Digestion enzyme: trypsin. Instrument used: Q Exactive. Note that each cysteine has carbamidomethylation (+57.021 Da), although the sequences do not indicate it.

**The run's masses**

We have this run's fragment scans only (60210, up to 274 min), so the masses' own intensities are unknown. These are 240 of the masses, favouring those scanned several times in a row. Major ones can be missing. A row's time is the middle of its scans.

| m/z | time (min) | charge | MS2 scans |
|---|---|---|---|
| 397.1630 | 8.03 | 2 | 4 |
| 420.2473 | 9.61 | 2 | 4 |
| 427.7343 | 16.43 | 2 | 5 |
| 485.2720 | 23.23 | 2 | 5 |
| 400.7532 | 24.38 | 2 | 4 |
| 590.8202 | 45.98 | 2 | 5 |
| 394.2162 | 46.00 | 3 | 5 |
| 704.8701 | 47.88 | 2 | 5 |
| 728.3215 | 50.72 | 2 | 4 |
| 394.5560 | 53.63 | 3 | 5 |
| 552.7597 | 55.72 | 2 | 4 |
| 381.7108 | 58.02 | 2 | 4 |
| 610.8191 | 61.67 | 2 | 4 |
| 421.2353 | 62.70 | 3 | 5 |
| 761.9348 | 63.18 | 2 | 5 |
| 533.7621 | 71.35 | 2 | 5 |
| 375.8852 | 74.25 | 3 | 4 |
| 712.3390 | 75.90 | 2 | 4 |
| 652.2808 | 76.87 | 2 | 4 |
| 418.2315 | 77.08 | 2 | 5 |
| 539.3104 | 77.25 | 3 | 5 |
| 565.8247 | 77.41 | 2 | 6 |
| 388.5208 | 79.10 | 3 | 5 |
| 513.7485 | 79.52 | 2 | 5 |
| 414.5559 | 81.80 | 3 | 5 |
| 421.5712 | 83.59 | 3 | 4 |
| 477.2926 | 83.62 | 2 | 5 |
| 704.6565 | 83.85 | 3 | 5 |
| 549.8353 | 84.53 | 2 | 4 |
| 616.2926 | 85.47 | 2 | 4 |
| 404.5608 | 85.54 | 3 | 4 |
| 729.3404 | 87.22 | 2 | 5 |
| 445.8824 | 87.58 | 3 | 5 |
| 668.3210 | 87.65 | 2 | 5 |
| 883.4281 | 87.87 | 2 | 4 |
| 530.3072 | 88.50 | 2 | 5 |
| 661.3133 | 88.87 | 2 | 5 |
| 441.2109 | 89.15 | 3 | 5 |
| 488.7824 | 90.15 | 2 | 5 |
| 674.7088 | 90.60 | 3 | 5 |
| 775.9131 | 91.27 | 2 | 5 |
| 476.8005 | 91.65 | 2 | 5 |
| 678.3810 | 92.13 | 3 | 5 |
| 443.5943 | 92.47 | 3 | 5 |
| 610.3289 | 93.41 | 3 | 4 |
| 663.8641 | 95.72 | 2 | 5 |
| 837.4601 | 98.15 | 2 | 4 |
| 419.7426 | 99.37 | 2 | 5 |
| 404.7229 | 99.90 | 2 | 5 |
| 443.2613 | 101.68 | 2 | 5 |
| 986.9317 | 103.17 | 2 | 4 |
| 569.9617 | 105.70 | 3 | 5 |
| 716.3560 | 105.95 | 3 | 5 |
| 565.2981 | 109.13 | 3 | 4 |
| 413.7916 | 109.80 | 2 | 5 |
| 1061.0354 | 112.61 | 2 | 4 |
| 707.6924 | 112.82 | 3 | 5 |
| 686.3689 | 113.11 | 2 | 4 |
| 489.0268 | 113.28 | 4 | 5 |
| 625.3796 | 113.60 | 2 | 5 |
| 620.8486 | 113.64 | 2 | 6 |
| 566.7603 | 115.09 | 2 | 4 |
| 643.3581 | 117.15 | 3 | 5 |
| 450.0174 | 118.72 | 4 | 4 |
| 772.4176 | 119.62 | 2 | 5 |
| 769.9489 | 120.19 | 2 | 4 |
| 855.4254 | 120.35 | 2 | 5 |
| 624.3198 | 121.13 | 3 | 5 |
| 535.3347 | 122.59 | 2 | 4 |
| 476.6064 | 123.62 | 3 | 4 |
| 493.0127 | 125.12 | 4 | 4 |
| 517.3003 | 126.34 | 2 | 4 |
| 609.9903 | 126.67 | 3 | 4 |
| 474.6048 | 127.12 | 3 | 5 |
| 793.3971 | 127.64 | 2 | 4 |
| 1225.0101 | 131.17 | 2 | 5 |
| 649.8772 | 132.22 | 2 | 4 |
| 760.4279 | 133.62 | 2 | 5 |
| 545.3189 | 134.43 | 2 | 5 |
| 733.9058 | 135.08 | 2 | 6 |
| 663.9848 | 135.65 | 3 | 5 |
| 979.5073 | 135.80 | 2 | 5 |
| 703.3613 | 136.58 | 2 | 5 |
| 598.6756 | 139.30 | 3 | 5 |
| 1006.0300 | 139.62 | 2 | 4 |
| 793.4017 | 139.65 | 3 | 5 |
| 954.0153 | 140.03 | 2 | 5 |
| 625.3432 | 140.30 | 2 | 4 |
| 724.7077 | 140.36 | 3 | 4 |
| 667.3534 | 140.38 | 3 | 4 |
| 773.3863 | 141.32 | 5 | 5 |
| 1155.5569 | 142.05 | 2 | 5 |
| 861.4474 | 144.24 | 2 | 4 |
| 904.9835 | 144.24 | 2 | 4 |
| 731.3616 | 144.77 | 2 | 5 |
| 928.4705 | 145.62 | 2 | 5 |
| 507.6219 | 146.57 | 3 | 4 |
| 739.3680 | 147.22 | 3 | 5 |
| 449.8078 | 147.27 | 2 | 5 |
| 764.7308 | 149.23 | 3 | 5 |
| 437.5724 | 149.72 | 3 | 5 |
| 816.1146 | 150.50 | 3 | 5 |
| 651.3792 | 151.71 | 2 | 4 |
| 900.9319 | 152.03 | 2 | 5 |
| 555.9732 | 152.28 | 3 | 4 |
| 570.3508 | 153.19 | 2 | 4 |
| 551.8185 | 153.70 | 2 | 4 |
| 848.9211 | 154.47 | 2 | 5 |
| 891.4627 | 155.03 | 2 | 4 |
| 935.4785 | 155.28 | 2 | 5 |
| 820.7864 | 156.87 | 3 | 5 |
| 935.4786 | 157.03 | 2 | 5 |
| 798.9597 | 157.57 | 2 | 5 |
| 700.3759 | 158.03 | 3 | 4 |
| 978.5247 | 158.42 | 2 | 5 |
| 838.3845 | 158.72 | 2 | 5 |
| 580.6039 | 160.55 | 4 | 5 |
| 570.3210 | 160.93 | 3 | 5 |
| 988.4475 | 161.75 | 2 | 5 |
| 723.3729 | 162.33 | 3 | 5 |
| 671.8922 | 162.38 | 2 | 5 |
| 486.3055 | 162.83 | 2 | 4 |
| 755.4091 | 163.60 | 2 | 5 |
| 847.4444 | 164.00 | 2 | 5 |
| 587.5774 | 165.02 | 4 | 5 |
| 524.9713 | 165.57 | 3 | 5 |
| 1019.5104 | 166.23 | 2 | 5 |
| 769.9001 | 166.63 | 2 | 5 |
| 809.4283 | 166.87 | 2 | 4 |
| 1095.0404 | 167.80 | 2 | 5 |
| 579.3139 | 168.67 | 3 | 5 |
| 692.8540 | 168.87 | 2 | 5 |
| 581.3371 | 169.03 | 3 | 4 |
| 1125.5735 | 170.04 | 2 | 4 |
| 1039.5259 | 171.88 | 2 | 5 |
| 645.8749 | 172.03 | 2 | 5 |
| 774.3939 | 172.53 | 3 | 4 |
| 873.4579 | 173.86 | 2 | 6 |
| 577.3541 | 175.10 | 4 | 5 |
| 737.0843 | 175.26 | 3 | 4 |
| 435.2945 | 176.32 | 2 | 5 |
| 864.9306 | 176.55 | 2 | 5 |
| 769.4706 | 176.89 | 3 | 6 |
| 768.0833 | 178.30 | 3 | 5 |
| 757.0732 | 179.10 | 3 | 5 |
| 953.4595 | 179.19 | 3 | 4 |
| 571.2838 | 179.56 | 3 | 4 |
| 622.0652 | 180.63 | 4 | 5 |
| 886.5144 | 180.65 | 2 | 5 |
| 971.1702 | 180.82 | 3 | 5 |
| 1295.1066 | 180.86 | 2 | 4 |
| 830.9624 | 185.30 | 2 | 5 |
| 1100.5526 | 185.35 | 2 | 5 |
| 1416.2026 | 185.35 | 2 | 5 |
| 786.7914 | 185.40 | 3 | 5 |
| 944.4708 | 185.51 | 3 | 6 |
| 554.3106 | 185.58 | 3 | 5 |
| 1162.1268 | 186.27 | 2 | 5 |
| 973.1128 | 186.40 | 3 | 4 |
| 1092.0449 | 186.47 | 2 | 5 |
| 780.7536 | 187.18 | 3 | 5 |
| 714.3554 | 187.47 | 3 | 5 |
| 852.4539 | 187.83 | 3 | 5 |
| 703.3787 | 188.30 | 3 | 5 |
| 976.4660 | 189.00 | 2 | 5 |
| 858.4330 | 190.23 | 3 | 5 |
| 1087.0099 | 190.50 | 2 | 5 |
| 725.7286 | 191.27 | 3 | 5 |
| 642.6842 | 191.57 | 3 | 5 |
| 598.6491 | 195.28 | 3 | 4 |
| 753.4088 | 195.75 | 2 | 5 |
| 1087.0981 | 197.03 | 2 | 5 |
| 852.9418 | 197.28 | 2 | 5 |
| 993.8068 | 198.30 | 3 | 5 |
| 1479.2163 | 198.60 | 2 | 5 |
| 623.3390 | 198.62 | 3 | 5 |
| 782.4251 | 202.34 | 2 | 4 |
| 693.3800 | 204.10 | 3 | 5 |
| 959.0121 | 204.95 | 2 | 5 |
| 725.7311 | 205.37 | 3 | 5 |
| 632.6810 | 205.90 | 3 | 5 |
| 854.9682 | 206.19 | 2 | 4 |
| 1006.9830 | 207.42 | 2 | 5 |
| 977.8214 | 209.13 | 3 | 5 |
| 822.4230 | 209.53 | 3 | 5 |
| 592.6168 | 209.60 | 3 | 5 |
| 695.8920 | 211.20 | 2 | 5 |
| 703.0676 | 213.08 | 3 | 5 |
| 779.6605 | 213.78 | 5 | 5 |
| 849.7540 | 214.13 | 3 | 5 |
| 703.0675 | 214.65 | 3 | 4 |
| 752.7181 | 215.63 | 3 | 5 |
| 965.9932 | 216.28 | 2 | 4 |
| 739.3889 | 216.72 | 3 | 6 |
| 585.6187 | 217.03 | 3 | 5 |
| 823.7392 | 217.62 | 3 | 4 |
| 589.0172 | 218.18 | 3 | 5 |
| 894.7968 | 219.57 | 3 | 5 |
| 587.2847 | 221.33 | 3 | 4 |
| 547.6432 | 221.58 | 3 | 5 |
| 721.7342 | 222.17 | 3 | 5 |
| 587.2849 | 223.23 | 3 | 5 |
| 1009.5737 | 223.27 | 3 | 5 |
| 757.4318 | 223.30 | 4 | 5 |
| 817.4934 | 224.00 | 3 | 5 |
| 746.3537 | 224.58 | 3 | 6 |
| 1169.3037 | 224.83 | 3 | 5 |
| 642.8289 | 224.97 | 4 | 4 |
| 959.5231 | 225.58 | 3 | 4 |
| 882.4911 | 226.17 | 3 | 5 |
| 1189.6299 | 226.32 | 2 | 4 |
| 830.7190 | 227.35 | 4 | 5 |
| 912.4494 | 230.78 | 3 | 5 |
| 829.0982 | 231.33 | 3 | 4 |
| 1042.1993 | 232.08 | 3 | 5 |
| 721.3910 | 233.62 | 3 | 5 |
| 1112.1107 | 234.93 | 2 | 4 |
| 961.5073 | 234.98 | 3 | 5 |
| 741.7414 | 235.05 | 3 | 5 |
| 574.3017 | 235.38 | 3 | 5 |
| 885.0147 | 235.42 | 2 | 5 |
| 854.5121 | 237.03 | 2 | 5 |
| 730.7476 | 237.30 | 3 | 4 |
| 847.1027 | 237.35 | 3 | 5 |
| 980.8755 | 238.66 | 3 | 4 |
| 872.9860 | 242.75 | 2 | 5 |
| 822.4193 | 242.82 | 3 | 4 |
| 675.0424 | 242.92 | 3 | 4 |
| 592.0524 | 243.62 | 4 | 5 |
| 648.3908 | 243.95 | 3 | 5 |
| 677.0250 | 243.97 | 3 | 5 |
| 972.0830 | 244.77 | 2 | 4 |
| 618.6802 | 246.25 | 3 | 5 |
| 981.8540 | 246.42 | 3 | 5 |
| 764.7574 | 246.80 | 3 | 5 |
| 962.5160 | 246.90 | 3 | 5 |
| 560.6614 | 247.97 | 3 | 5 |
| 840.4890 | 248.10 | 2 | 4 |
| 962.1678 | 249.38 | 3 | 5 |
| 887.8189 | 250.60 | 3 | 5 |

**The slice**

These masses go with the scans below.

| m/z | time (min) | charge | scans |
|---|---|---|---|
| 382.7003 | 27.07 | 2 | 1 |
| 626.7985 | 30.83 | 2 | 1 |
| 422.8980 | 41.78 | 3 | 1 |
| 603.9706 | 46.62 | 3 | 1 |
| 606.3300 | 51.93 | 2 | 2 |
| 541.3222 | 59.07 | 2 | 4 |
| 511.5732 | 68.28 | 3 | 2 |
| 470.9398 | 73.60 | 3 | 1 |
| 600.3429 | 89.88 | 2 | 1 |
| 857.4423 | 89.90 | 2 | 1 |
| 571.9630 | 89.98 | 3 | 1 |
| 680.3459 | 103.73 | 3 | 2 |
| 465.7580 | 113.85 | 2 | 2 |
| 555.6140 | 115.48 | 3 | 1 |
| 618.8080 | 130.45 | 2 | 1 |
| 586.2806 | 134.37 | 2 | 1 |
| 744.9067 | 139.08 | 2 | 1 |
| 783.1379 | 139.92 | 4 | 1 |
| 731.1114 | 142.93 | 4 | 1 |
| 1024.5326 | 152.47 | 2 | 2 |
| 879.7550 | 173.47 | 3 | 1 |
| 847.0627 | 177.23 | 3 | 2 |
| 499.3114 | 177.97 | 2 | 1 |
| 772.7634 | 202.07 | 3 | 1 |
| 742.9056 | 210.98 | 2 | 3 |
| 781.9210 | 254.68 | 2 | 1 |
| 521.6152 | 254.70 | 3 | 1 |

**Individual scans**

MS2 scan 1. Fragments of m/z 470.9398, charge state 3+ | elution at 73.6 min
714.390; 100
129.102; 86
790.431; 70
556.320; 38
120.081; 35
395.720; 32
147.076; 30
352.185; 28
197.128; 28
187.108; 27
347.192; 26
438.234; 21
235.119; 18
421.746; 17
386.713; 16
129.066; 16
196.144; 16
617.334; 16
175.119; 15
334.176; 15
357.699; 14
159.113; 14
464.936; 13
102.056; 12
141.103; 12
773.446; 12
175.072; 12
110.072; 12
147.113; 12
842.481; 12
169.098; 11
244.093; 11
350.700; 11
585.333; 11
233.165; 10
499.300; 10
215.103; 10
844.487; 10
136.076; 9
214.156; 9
Explained peaks: y1 175.119, y5 617.334, y6 714.390, y6 2+ 357.699, y7 842.481, y7 2+ 421.746, y10 2+ 585.333, b4-H2O 438.234, a2 214.156, precursor-H2O 3+ 464.936
Possible peptides:
  QLDVIKPNLQSR | 0.90

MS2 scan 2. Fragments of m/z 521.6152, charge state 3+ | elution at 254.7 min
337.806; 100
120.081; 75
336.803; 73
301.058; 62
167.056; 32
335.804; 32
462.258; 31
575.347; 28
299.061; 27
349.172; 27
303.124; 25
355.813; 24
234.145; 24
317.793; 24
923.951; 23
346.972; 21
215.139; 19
Explained peaks: y2 234.145, y3 349.172, y4 462.258, y5 575.347, immonium F 120.081
Possible peptides:
  NLIEEFLEILDSK | 0.90

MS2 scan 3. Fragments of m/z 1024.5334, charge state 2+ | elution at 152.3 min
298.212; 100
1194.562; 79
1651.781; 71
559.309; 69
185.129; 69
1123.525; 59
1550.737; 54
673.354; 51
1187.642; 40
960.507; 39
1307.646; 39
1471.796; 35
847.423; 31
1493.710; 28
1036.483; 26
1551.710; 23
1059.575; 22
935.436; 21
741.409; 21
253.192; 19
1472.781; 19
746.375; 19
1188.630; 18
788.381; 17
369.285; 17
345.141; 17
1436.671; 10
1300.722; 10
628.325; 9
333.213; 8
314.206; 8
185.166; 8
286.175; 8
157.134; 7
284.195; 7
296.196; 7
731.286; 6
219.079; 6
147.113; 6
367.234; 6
Explained peaks: none
Possible peptides: unidentified

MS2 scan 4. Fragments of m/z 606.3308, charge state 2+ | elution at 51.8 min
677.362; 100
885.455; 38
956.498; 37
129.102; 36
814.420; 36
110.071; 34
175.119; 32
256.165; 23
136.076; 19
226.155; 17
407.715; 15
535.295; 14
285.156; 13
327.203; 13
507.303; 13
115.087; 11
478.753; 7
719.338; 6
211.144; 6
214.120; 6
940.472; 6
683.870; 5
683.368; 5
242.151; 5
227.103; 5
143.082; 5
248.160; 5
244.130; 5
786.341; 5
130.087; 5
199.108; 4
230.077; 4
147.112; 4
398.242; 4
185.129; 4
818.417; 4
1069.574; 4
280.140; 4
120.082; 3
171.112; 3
Explained peaks: y1 175.119, y5 677.362, y6 814.420, y6 2+ 407.715, y7 885.455, y8 956.498, y8 2+ 478.753, y9 1069.574, b2 143.082, b3 256.165, b4 327.203, b5 398.242, b6 535.295, a2 115.087, a6 507.303, internal AI 185.129, internal PL 211.144, internal AAH 280.140, immonium H 110.071, immonium Y 136.076
Possible peptides:
  AAIAAHPLYER | 0.99

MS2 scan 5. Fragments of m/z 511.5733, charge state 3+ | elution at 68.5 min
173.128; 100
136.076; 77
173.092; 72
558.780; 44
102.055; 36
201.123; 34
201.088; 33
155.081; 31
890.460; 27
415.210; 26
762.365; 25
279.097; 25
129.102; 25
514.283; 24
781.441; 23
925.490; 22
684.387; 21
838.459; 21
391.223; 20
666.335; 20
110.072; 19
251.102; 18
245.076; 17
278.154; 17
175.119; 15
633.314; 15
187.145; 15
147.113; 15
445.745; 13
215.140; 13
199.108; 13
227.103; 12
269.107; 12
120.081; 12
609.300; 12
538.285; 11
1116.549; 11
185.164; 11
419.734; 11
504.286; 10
Explained peaks: y1 147.113, y2 278.154, y3 415.210, y4 514.283, y6 684.387, y7 781.441, y7 2+ 391.223, y8 838.459, y8 2+ 419.734, y9 925.490, b2 201.088, y1-H2O 129.102, a2 173.092, internal GP 155.081, internal DE 245.076, internal YD-CO 251.102, internal HM 269.107, internal YD 279.097, immonium E 102.055, immonium H 110.072, immonium Y 136.076
Possible peptides:
  AEYDESGPGIVHMK | 0.99

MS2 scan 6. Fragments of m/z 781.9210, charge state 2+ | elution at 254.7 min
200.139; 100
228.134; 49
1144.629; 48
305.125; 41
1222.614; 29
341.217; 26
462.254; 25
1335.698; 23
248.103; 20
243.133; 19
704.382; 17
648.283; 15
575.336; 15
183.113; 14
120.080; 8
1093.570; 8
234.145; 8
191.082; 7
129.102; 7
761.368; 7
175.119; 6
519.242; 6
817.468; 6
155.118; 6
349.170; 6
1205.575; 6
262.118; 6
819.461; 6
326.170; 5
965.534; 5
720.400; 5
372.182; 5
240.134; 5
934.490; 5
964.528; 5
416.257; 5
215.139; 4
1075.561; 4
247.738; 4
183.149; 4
The same neutral mass as scan 2, in a different charge state and at about the same time. The peaks in common include that scan's y2, y3, y4 and y5.
Explained peaks: y2 234.145, y3 349.170, y4 462.254, y5 575.336, y6 704.382, y7 817.468, y8 964.528, y9 1093.570, y10 1222.614, y11 1335.698, b2 228.134, b3 341.217, y1-H2O 129.102, y9-H2O 1075.561, y10-NH3 1205.575, a2 200.139, internal IE-CO 215.139, internal IE 243.133, internal IEEF 519.242, immonium F 120.080, y8 M+1 965.534
Possible peptides:
  NLIEEFLEILDSK | 0.99

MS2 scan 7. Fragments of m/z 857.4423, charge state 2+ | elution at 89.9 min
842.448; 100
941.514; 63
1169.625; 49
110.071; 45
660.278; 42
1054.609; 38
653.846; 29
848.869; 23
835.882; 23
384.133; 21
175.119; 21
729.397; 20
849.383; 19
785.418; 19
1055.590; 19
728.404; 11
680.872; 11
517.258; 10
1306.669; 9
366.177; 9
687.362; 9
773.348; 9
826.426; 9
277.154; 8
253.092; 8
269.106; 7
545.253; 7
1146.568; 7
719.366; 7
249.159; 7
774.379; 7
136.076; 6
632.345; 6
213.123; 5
Explained peaks: y1 175.119, y7 728.404, y8 785.418, y9 842.448, y10 941.514, y12 1169.625, y13 2+ 653.846, y14 2+ 719.366, b2 277.154, b4 545.253, b5 660.278, a2 249.159, a4 517.258, internal HD 253.092, internal MH 269.106, internal HDI 366.177, internal MHD 384.133, immonium H 110.071, immonium Y 136.076
Possible peptides:
  LYMHDIVGGPGQTAVR | 0.99

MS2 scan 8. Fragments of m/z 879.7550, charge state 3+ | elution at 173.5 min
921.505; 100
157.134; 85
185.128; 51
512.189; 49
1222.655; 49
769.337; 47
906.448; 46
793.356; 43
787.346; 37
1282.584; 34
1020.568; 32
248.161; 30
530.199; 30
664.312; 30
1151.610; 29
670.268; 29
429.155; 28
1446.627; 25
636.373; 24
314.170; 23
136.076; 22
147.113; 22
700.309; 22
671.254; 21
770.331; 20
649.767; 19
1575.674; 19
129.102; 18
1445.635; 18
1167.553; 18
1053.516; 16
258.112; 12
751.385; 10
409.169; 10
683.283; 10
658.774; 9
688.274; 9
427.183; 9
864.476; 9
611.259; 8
Explained peaks: y1 147.113, y2 248.161, y5 636.373, y6 751.385, y7 864.476, y8 921.505, y9 1020.568, y10 1151.610, y11 1222.655, b2 258.112, b6 688.274, b7 787.346, y1-H2O 129.102, b4-NH3 427.183, b6-H2O 670.268, b6-NH3 671.254, b7-H2O 769.337, b7-NH3 770.331, internal PCGN 429.155, internal PCGNT 530.199
Possible peptides:
  QESVEDVPCGNTVAMVGLDQFITK | 0.99

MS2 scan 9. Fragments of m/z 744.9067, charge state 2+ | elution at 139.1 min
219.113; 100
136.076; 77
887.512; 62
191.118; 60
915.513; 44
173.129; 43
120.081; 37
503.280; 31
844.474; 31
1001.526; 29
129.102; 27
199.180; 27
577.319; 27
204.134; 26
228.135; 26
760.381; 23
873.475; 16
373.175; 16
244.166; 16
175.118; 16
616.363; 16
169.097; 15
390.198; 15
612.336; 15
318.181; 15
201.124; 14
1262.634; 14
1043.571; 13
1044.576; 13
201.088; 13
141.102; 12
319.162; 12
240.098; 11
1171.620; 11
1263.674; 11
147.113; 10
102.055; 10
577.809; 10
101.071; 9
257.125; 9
Explained peaks: y1 147.113, y2 204.134, y3 319.162, y4 390.198, y5 503.280, y6 616.363, y8 844.474, y9 915.513, y10 1043.571, y11 1171.620, b2 219.113, b3 318.181, y1-H2O 129.102, y4-NH3 373.175, y11-H2O 2+ 577.319, y11-NH3 2+ 577.809, a2 191.118, internal AE 201.088, internal VQ 228.135, internal QQ 257.125, immonium Q 101.071, immonium E 102.055, immonium F 120.081, y10 M+1 1044.576
Possible peptides:
  AFVQQAEVILADGK | 0.99

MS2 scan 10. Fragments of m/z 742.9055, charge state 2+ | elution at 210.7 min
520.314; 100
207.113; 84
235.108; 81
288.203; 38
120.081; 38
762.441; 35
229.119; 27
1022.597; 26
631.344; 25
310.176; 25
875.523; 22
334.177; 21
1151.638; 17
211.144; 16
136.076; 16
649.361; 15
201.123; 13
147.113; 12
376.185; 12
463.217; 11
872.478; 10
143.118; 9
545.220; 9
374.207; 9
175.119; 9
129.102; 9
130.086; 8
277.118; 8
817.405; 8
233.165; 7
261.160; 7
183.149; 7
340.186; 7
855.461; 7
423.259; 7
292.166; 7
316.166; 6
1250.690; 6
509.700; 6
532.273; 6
Explained peaks: none
Possible peptides: unassigned

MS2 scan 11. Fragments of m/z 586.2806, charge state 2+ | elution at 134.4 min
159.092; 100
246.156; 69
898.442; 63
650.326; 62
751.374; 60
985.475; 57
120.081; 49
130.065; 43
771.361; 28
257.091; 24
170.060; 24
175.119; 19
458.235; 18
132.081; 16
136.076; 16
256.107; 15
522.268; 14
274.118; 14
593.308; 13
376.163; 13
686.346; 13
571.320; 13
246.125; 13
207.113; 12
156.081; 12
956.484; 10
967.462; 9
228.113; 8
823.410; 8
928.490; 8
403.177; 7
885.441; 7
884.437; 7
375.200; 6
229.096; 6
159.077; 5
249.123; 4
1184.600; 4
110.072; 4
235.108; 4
Explained peaks: y1 175.119, y2 246.156, y3 375.200, y4 522.268, y5 593.308, y6 650.326, y7 751.374, y8 898.442, y9 985.475, b2 274.118, y9-H2O 967.462, b2-H2O 256.107, b3-H2O 403.177, a2 246.125, internal TG 159.077, internal SF-CO 207.113, internal SF 235.108, internal FT 249.123, immonium F 120.081, immonium W 159.092
Possible peptides:
  WSFTGAFEAR | 0.99

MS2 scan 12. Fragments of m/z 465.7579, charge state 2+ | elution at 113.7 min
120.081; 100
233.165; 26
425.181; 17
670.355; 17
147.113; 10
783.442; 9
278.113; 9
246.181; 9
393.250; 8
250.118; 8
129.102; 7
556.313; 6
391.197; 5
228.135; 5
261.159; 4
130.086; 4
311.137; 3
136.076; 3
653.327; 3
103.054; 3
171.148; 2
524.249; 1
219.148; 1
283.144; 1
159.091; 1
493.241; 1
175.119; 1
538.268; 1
Explained peaks: y1 147.113, y2 246.181, y3 393.250, y4 556.313, y5 670.355, y6 783.442, b2 261.159, b4 538.268, y1-H2O 129.102, y1-NH3 130.086, y5-NH3 653.327, a2 233.165, internal LN 228.135, internal NY-CO 250.118, internal NY 278.113, internal YF-CO 283.144, internal YF 311.137, internal LNY 391.197, internal NYF 425.181, internal NYFV 524.249, immonium F 120.081, immonium Y 136.076
Possible peptides:
  FLNYFVK | 0.99

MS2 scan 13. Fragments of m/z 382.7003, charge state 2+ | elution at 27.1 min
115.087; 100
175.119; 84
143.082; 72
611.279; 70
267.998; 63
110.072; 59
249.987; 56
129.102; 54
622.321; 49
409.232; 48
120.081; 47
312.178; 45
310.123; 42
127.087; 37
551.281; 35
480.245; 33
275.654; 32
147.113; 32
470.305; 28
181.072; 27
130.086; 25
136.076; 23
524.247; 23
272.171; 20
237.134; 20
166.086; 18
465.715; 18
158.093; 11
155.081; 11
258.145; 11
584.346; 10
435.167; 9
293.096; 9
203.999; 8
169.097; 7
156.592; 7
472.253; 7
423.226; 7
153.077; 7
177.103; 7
Explained peaks: y1 147.113, y3 423.226, y4 480.245, y5 551.281, y6 622.321, b2 143.082, y1-H2O 129.102, y1-NH3 130.086, y2-H2O 258.145, a2 115.087, immonium F 120.081
Possible peptides:
  AAAAGFEK | 0.90

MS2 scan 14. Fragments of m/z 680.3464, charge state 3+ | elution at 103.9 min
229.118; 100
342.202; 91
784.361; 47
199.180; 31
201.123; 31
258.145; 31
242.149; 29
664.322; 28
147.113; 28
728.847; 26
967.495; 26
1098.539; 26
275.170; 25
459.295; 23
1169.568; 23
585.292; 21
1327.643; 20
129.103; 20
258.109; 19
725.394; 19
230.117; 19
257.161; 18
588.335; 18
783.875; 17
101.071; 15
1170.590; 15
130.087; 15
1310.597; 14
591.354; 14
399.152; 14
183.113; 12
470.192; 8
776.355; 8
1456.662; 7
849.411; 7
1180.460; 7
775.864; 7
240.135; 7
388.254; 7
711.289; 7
Explained peaks: y1 147.113, y2 275.170, y3 388.254, y4 459.295, y5 588.335, y6 725.394, y8 967.495, y9 1098.539, y10 1169.568, y10 2+ 585.292, y12 1327.643, y12 2+ 664.322, y13 1456.662, y13 2+ 728.847, y15 2+ 849.411, b2 229.118, b3 342.202, y1-H2O 129.103, y1-NH3 130.087, y2-H2O 257.161, y2-NH3 258.145, y12-NH3 1310.597, y14-H2O 2+ 783.875, y14-NH3 2+ 784.361, a2 201.123, internal IQ 242.149, internal QE 258.109, immonium Q 101.071
Possible peptides:
  IDLIQESAAMNQHEAIQK | 0.99

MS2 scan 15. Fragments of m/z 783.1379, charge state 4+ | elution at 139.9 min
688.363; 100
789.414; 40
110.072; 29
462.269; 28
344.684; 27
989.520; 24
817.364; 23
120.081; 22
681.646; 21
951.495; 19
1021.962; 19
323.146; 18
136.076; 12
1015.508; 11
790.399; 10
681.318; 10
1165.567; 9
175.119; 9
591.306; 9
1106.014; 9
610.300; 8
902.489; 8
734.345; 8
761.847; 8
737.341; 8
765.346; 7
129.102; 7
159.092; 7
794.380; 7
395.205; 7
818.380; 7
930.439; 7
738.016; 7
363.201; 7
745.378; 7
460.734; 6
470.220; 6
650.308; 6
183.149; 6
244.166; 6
Explained peaks: y1 175.119, y3 363.201, y4 462.269, y5 591.306, y6 688.363, y6 2+ 344.684, y7 789.414, y7 2+ 395.205, y8 902.489, y9 989.520, b3 323.146, b4 470.220, b7 817.364, b8 930.439, b17 3+ 681.318, b19-NH3 2+ 1106.014, immonium H 110.072, immonium F 120.081, immonium Y 136.076
Possible peptides:
  ANHFFAELPDKDLHQYDVSITPEVTSR | 0.99

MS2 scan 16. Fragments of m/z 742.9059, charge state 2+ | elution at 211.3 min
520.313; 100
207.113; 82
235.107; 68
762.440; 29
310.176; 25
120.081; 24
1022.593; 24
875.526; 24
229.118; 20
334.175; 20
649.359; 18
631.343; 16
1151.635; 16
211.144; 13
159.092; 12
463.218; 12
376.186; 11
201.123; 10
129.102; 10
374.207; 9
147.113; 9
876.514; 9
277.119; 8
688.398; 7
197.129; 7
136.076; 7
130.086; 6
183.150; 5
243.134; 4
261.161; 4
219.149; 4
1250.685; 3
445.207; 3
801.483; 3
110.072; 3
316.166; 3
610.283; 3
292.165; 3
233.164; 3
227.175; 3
Explained peaks: none
Possible peptides: no reliable match

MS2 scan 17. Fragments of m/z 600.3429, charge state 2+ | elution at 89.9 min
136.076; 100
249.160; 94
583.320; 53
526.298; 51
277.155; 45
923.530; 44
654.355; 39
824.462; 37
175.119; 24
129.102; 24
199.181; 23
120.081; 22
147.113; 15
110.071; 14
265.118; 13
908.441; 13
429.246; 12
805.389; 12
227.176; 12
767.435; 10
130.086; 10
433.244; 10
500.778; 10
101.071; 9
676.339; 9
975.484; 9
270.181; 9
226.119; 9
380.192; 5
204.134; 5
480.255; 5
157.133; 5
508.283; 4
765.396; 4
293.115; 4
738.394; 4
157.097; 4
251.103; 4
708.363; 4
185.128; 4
Explained peaks: y1 147.113, y2 204.134, y5 429.246, y6 526.298, y7 583.320, y8 654.355, y9 767.435, y10 824.462, y11 923.530, b2 277.155, b4 433.244, y1-H2O 129.102, y1-NH3 130.086, a2 249.160, internal VG 157.097, internal IA-CO 157.133, internal IA 185.128, internal AGP 226.119, internal IVG 270.181, internal PPGAG 380.192, immonium Y 136.076
Possible peptides:
  YIVGIAGPPGAGK | 0.99

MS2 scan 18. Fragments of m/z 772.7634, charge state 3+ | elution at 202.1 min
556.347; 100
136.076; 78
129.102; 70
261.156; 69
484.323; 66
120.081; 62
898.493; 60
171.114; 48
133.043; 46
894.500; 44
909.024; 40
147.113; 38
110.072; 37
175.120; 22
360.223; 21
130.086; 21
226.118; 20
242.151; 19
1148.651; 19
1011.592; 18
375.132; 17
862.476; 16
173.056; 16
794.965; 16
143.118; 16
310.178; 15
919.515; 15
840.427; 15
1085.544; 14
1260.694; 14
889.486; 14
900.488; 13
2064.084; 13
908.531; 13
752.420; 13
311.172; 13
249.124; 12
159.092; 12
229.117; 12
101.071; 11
Explained peaks: y1 147.113, y2 261.156, y3 360.223, y5 556.347, y9 898.493, y10 1011.592, y11 1148.651, y18 2+ 908.531, b2 171.114, b3 242.151, y1-H2O 129.102, y1-NH3 130.086, a2 143.118, internal GD 173.056, internal DL 229.117, internal CVD 375.132, immonium H 110.072, immonium C(cam) 133.043
Possible peptides:
  LGACVDLLGGLVHIGLGDPVVNK | 0.90

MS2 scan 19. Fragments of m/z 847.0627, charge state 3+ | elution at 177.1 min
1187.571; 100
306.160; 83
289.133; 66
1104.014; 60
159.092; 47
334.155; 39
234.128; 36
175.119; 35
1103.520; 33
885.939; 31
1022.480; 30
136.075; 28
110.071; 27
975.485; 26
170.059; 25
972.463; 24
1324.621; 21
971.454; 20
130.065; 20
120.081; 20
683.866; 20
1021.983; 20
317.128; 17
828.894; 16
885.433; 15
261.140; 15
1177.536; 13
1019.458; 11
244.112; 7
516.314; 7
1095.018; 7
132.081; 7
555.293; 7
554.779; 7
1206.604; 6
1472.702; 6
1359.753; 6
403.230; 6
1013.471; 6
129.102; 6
Explained peaks: y1 175.119, y3 403.230, y4 516.314, y8 975.485, y10 1187.571, y11 1324.621, y14 2+ 828.894, y15 2+ 885.433, y17 2+ 971.454, y18 2+ 1021.983, y19 2+ 1103.520, b2 334.155, y18-NH3 2+ 1013.471, a2 306.160, immonium H 110.071, immonium F 120.081, immonium Y 136.075, immonium W 159.092, y15 2+ M+1 885.939, y18 2+ M+1 1022.480, y19 2+ M+1 1104.014
Possible peptides:
  WFYTGDIGQFHPDGCLEIIDR | 0.99

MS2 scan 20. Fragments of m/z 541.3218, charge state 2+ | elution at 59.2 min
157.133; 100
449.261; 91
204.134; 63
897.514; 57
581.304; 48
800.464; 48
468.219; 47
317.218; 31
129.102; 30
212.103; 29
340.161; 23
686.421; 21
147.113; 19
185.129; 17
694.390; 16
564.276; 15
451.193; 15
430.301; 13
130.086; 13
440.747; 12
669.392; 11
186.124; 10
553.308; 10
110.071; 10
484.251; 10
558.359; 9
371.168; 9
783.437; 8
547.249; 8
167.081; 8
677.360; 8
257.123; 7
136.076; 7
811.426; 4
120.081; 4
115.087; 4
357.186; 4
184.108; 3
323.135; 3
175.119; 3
Explained peaks: y1 147.113, y2 204.134, y3 317.218, y4 430.301, y5 558.359, y6 686.421, y7 800.464, y8 897.514, y8 2+ 449.261, b2 185.129, y1-H2O 129.102, y1-NH3 130.086, y2-H2O 186.124, y6-NH3 669.392, y7-NH3 783.437, y8-NH3 2+ 440.747, a2 157.133, internal PN-CO 184.108, internal PN 212.103, internal QQ 257.123, internal PNQ 340.161, internal NQQ 371.168, internal PNQQ 468.219, internal NQQI 484.251, internal PNQQI 581.304, internal PNQQII 694.390
Possible peptides:
  AIPNQQIIGK | 0.99

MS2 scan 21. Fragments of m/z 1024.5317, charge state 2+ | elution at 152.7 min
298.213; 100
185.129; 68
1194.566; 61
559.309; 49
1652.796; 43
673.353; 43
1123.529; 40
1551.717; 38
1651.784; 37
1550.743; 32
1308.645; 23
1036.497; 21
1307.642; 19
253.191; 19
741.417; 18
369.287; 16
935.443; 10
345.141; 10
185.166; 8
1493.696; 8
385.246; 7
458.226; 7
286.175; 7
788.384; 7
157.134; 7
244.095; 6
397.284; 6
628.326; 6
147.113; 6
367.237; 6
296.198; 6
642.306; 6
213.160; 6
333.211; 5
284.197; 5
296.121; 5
Explained peaks: none
Possible peptides: unknown

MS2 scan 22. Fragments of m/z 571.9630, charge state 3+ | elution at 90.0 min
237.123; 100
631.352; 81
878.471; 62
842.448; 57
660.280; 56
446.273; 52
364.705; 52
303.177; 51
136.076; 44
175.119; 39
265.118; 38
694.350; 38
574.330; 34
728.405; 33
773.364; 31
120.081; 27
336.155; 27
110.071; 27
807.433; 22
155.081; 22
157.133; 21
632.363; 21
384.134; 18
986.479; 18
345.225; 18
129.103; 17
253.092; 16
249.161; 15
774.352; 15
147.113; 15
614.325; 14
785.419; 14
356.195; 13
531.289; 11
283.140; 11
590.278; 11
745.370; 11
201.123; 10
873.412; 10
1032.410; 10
The same neutral mass as scan 7, in a different charge state and at about the same time. The peaks in common include that scan's b5, y1, y7, y8 and y9.
Explained peaks: y1 175.119, y3 345.225, y4 446.273, y5 574.330, y6 631.352, y7 728.405, y7 2+ 364.705, y8 785.419, y9 842.448, b5 660.280, b6 773.364, b9 986.479, y6-NH3 614.325, y7-NH3 2+ 356.195, a2 249.161, a6 745.370, internal GP 155.081, internal HD 253.092, internal PGQ 283.140, internal MHD 384.134, immonium H 110.071, immonium Y 136.076
Possible peptides:
  LYMHDIVGGPGQTAVR | 0.99

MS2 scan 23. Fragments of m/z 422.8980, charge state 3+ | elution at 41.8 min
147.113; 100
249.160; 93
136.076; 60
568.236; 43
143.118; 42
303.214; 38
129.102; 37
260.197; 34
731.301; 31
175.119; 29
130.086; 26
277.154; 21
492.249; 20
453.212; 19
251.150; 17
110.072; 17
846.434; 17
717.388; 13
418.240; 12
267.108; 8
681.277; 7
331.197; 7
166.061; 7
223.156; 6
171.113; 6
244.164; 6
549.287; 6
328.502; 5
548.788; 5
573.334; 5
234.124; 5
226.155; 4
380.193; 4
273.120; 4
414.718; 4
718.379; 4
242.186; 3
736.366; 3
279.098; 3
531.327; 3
Explained peaks: y1 175.119, y2 303.214, y3 418.240, y4 531.327, y6 717.388, y7 846.434, y8 2+ 492.249, y8 3+ 328.502, y9 2+ 548.788, b2 171.113, b7 736.366, y7-H2O 2+ 414.718, a2 143.118, internal LHE 380.193, immonium H 110.072, y9 2+ M+1 549.287
Possible peptides:
  GILHEGEIDKR | 0.99

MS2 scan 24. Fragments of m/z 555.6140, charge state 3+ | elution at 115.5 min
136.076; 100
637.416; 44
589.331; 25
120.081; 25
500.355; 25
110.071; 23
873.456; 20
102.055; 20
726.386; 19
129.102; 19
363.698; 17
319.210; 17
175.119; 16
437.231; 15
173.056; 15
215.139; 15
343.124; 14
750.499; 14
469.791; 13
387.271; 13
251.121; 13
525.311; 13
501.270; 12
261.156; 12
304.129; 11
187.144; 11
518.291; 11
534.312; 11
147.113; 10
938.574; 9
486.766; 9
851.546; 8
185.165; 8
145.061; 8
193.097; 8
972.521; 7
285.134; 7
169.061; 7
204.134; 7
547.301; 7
Explained peaks: y1 147.113, y2 204.134, y3 261.156, y6 518.291, y7 589.331, y8 726.386, y8 2+ 363.698, y9 873.456, y9 2+ 437.231, y10 972.521, y10 2+ 486.766, y1-H2O 129.102, y6-NH3 501.270, b2-H2O 169.061, a1 102.055, internal TL-CO 187.144, internal TL 215.139, internal FH 285.134, immonium H 110.071, immonium F 120.081, immonium Y 136.076
Possible peptides:
  EGYETLVFHATGVGGK | 0.99

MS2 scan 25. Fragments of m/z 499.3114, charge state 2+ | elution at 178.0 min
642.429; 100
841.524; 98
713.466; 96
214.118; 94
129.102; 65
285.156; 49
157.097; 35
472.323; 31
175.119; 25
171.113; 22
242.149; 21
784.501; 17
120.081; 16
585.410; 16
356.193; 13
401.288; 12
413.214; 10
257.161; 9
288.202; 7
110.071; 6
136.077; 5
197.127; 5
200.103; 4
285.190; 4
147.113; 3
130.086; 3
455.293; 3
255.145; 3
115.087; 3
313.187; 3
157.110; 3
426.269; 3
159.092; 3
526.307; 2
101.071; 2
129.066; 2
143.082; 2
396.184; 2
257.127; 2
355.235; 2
Explained peaks: y1 175.119, y2 288.202, y3 401.288, y5 642.429, y6 713.466, y7 841.524, b1 157.097, b2 285.156, b3 356.193, y1-H2O 157.110, a1 129.102, a2 257.161, internal QA 200.103, internal LQ 242.149, internal QAL 313.187, internal LQL 355.235, internal ALQL 426.269, immonium Q 101.071
Possible peptides:
  [Carbamyl]-LQALQLLR | 0.90

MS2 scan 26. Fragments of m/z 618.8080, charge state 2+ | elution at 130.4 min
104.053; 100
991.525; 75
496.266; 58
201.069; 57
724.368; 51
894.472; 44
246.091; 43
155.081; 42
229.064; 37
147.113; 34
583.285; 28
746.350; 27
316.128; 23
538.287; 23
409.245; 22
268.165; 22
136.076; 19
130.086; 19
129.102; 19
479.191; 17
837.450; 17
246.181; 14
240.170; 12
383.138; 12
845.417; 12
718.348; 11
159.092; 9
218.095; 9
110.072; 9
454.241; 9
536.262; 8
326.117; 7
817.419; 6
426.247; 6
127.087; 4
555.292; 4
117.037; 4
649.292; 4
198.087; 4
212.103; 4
Explained peaks: y1 147.113, y2 246.181, y3 409.245, y4 538.287, y5 724.368, y6 837.450, y7 894.472, y8 991.525, y8 2+ 496.266, b2 246.091, y1-H2O 129.102, y1-NH3 130.086, b2-NH3 229.064, b3-NH3 326.117, b4-NH3 383.138, a2 218.095, internal PG-CO 127.087, internal PG 155.081, internal NP 212.103, internal PGI 268.165, internal WE 316.128, internal WEY 479.191, internal PGIWE 583.285, internal PGIWEY 746.350, immonium M 104.053, immonium Y 136.076, immonium W 159.092
Possible peptides:
  MNPGIWEYVK | 0.99

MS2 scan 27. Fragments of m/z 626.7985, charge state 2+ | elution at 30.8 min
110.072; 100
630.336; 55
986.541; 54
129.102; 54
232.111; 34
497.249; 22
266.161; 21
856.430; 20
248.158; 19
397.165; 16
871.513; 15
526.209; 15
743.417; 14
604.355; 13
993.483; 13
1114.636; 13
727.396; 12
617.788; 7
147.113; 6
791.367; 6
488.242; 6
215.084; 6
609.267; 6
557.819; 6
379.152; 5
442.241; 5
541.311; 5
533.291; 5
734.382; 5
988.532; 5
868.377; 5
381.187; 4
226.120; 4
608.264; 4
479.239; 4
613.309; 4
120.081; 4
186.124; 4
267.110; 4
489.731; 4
Explained peaks: y1 147.113, y2 248.158, y4 442.241, y5 541.311, y6 727.396, y7 856.430, y8 993.483, y8 2+ 497.249, b3 397.165, b4 526.209, b7 868.377, y1-H2O 129.102, y8-H2O 2+ 488.242, b3-H2O 379.152, a2 232.111, precursor-H2O 2+ 617.788, internal HE 267.110, immonium H 110.072
Possible peptides:
  CVHEWVGHTK | 0.99

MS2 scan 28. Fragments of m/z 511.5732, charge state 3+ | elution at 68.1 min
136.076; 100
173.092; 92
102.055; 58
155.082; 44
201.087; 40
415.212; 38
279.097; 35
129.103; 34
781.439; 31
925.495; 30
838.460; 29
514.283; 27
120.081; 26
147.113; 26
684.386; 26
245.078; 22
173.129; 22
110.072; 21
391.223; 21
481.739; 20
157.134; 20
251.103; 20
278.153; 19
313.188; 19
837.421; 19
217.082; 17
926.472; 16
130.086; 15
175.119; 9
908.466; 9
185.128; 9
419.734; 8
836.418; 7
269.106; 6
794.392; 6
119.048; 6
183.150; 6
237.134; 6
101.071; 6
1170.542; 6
The same precursor as scan 5 and at about the same time. Recurring here: scan 5's y3, y4, y6, y7, y7 2+, y8, y8 2+ and y9.
Explained peaks: y1 147.113, y2 278.153, y3 415.212, y4 514.283, y6 684.386, y7 781.439, y7 2+ 391.223, y8 838.460, y8 2+ 419.734, y9 925.495, b2 201.087, y1-H2O 129.103, y1-NH3 130.086, y9-NH3 908.466, a2 173.092, internal GP 155.082, internal ES 217.082, internal VH 237.134, internal DE 245.078, internal YD-CO 251.103, internal HM 269.106, internal YD 279.097, immonium E 102.055, immonium H 110.072, immonium Y 136.076
Possible peptides:
  AEYDESGPGIVHMK | 0.99

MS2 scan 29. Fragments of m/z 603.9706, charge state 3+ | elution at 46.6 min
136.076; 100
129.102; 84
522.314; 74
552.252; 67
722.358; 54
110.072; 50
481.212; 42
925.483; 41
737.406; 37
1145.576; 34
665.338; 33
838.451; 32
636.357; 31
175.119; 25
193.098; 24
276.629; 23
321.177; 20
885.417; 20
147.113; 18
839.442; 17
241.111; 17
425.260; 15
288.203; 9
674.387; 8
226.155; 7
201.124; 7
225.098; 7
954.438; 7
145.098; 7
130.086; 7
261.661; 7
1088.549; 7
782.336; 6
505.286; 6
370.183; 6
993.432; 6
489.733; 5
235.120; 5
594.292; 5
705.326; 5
Explained peaks: y1 175.119, y2 288.203, y3 425.260, y4 522.314, y4 2+ 261.661, y5 636.357, y6 737.406, y7 838.451, y8 925.483, y9 1088.549, y10 1145.576, b2 225.098, b4 481.212, b4 2+ 241.111, b5 552.252, b5 2+ 276.629, b6 665.338, b7 722.358, b8 885.417, y4-NH3 505.286, b7-NH3 705.326, b9-H2O 954.438, internal PH 235.120, immonium H 110.072, immonium Y 136.076
Possible peptides:
  HSQQAIGYSTTNPHIR | 0.99

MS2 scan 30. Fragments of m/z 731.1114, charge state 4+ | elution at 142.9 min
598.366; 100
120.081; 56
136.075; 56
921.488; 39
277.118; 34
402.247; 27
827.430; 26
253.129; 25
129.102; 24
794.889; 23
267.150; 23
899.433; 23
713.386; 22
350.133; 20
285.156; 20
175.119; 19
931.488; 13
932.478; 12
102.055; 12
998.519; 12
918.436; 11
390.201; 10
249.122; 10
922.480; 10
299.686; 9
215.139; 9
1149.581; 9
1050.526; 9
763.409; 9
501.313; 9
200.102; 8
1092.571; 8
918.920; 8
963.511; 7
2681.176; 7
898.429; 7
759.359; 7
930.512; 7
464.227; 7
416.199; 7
Explained peaks: y1 175.119, y3 402.247, y4 501.313, y5 598.366, y5 2+ 299.686, y6 713.386, y7 827.430, b2 277.118, b3 390.201, b12 2+ 759.359, b13 2+ 794.889, b8-NH3 998.519, b15-NH3 2+ 918.436, a2 249.122, immonium E 102.055, immonium F 120.081, immonium Y 136.075
Possible peptides:
  FELFVNKHEVCNAYTELNDPVVQR | 0.90

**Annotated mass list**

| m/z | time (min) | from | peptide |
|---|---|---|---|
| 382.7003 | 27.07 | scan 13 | AAAAGFEK |
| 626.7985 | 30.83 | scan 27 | CVHEWVGHTK |
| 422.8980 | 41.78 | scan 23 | GILHEGEIDKR |
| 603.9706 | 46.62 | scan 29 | HSQQAIGYSTTNPHIR |
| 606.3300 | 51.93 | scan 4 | AAIAAHPLYER |
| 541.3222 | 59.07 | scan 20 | AIPNQQIIGK |
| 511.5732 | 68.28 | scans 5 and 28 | AEYDESGPGIVHMK |
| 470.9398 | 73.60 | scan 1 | QLDVIKPNLQSR |
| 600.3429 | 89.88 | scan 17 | YIVGIAGPPGAGK |
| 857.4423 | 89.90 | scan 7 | LYMHDIVGGPGQTAVR |
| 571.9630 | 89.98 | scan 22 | LYMHDIVGGPGQTAVR |
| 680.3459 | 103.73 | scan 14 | IDLIQESAAMNQHEAIQK |
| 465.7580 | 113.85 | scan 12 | FLNYFVK |
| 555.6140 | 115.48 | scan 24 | EGYETLVFHATGVGGK |
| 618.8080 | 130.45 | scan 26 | MNPGIWEYVK |
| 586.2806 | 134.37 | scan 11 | WSFTGAFEAR |
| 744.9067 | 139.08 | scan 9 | AFVQQAEVILADGK |
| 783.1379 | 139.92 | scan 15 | ANHFFAELPDKDLHQYDVSITPEVTSR |
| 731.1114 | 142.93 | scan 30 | FELFVNKHEVCNAYTELNDPVVQR |
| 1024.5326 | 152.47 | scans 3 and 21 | unknown |
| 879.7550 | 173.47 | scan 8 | QESVEDVPCGNTVAMVGLDQFITK |
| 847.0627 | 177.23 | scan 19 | WFYTGDIGQFHPDGCLEIIDR |
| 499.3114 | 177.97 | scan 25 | [Carbamyl]-LQALQLLR |
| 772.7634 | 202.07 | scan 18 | LGACVDLLGGLVHIGLGDPVVNK |
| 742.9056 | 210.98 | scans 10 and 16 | unknown |
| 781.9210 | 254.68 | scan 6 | NLIEEFLEILDSK |
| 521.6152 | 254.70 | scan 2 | NLIEEFLEILDSK |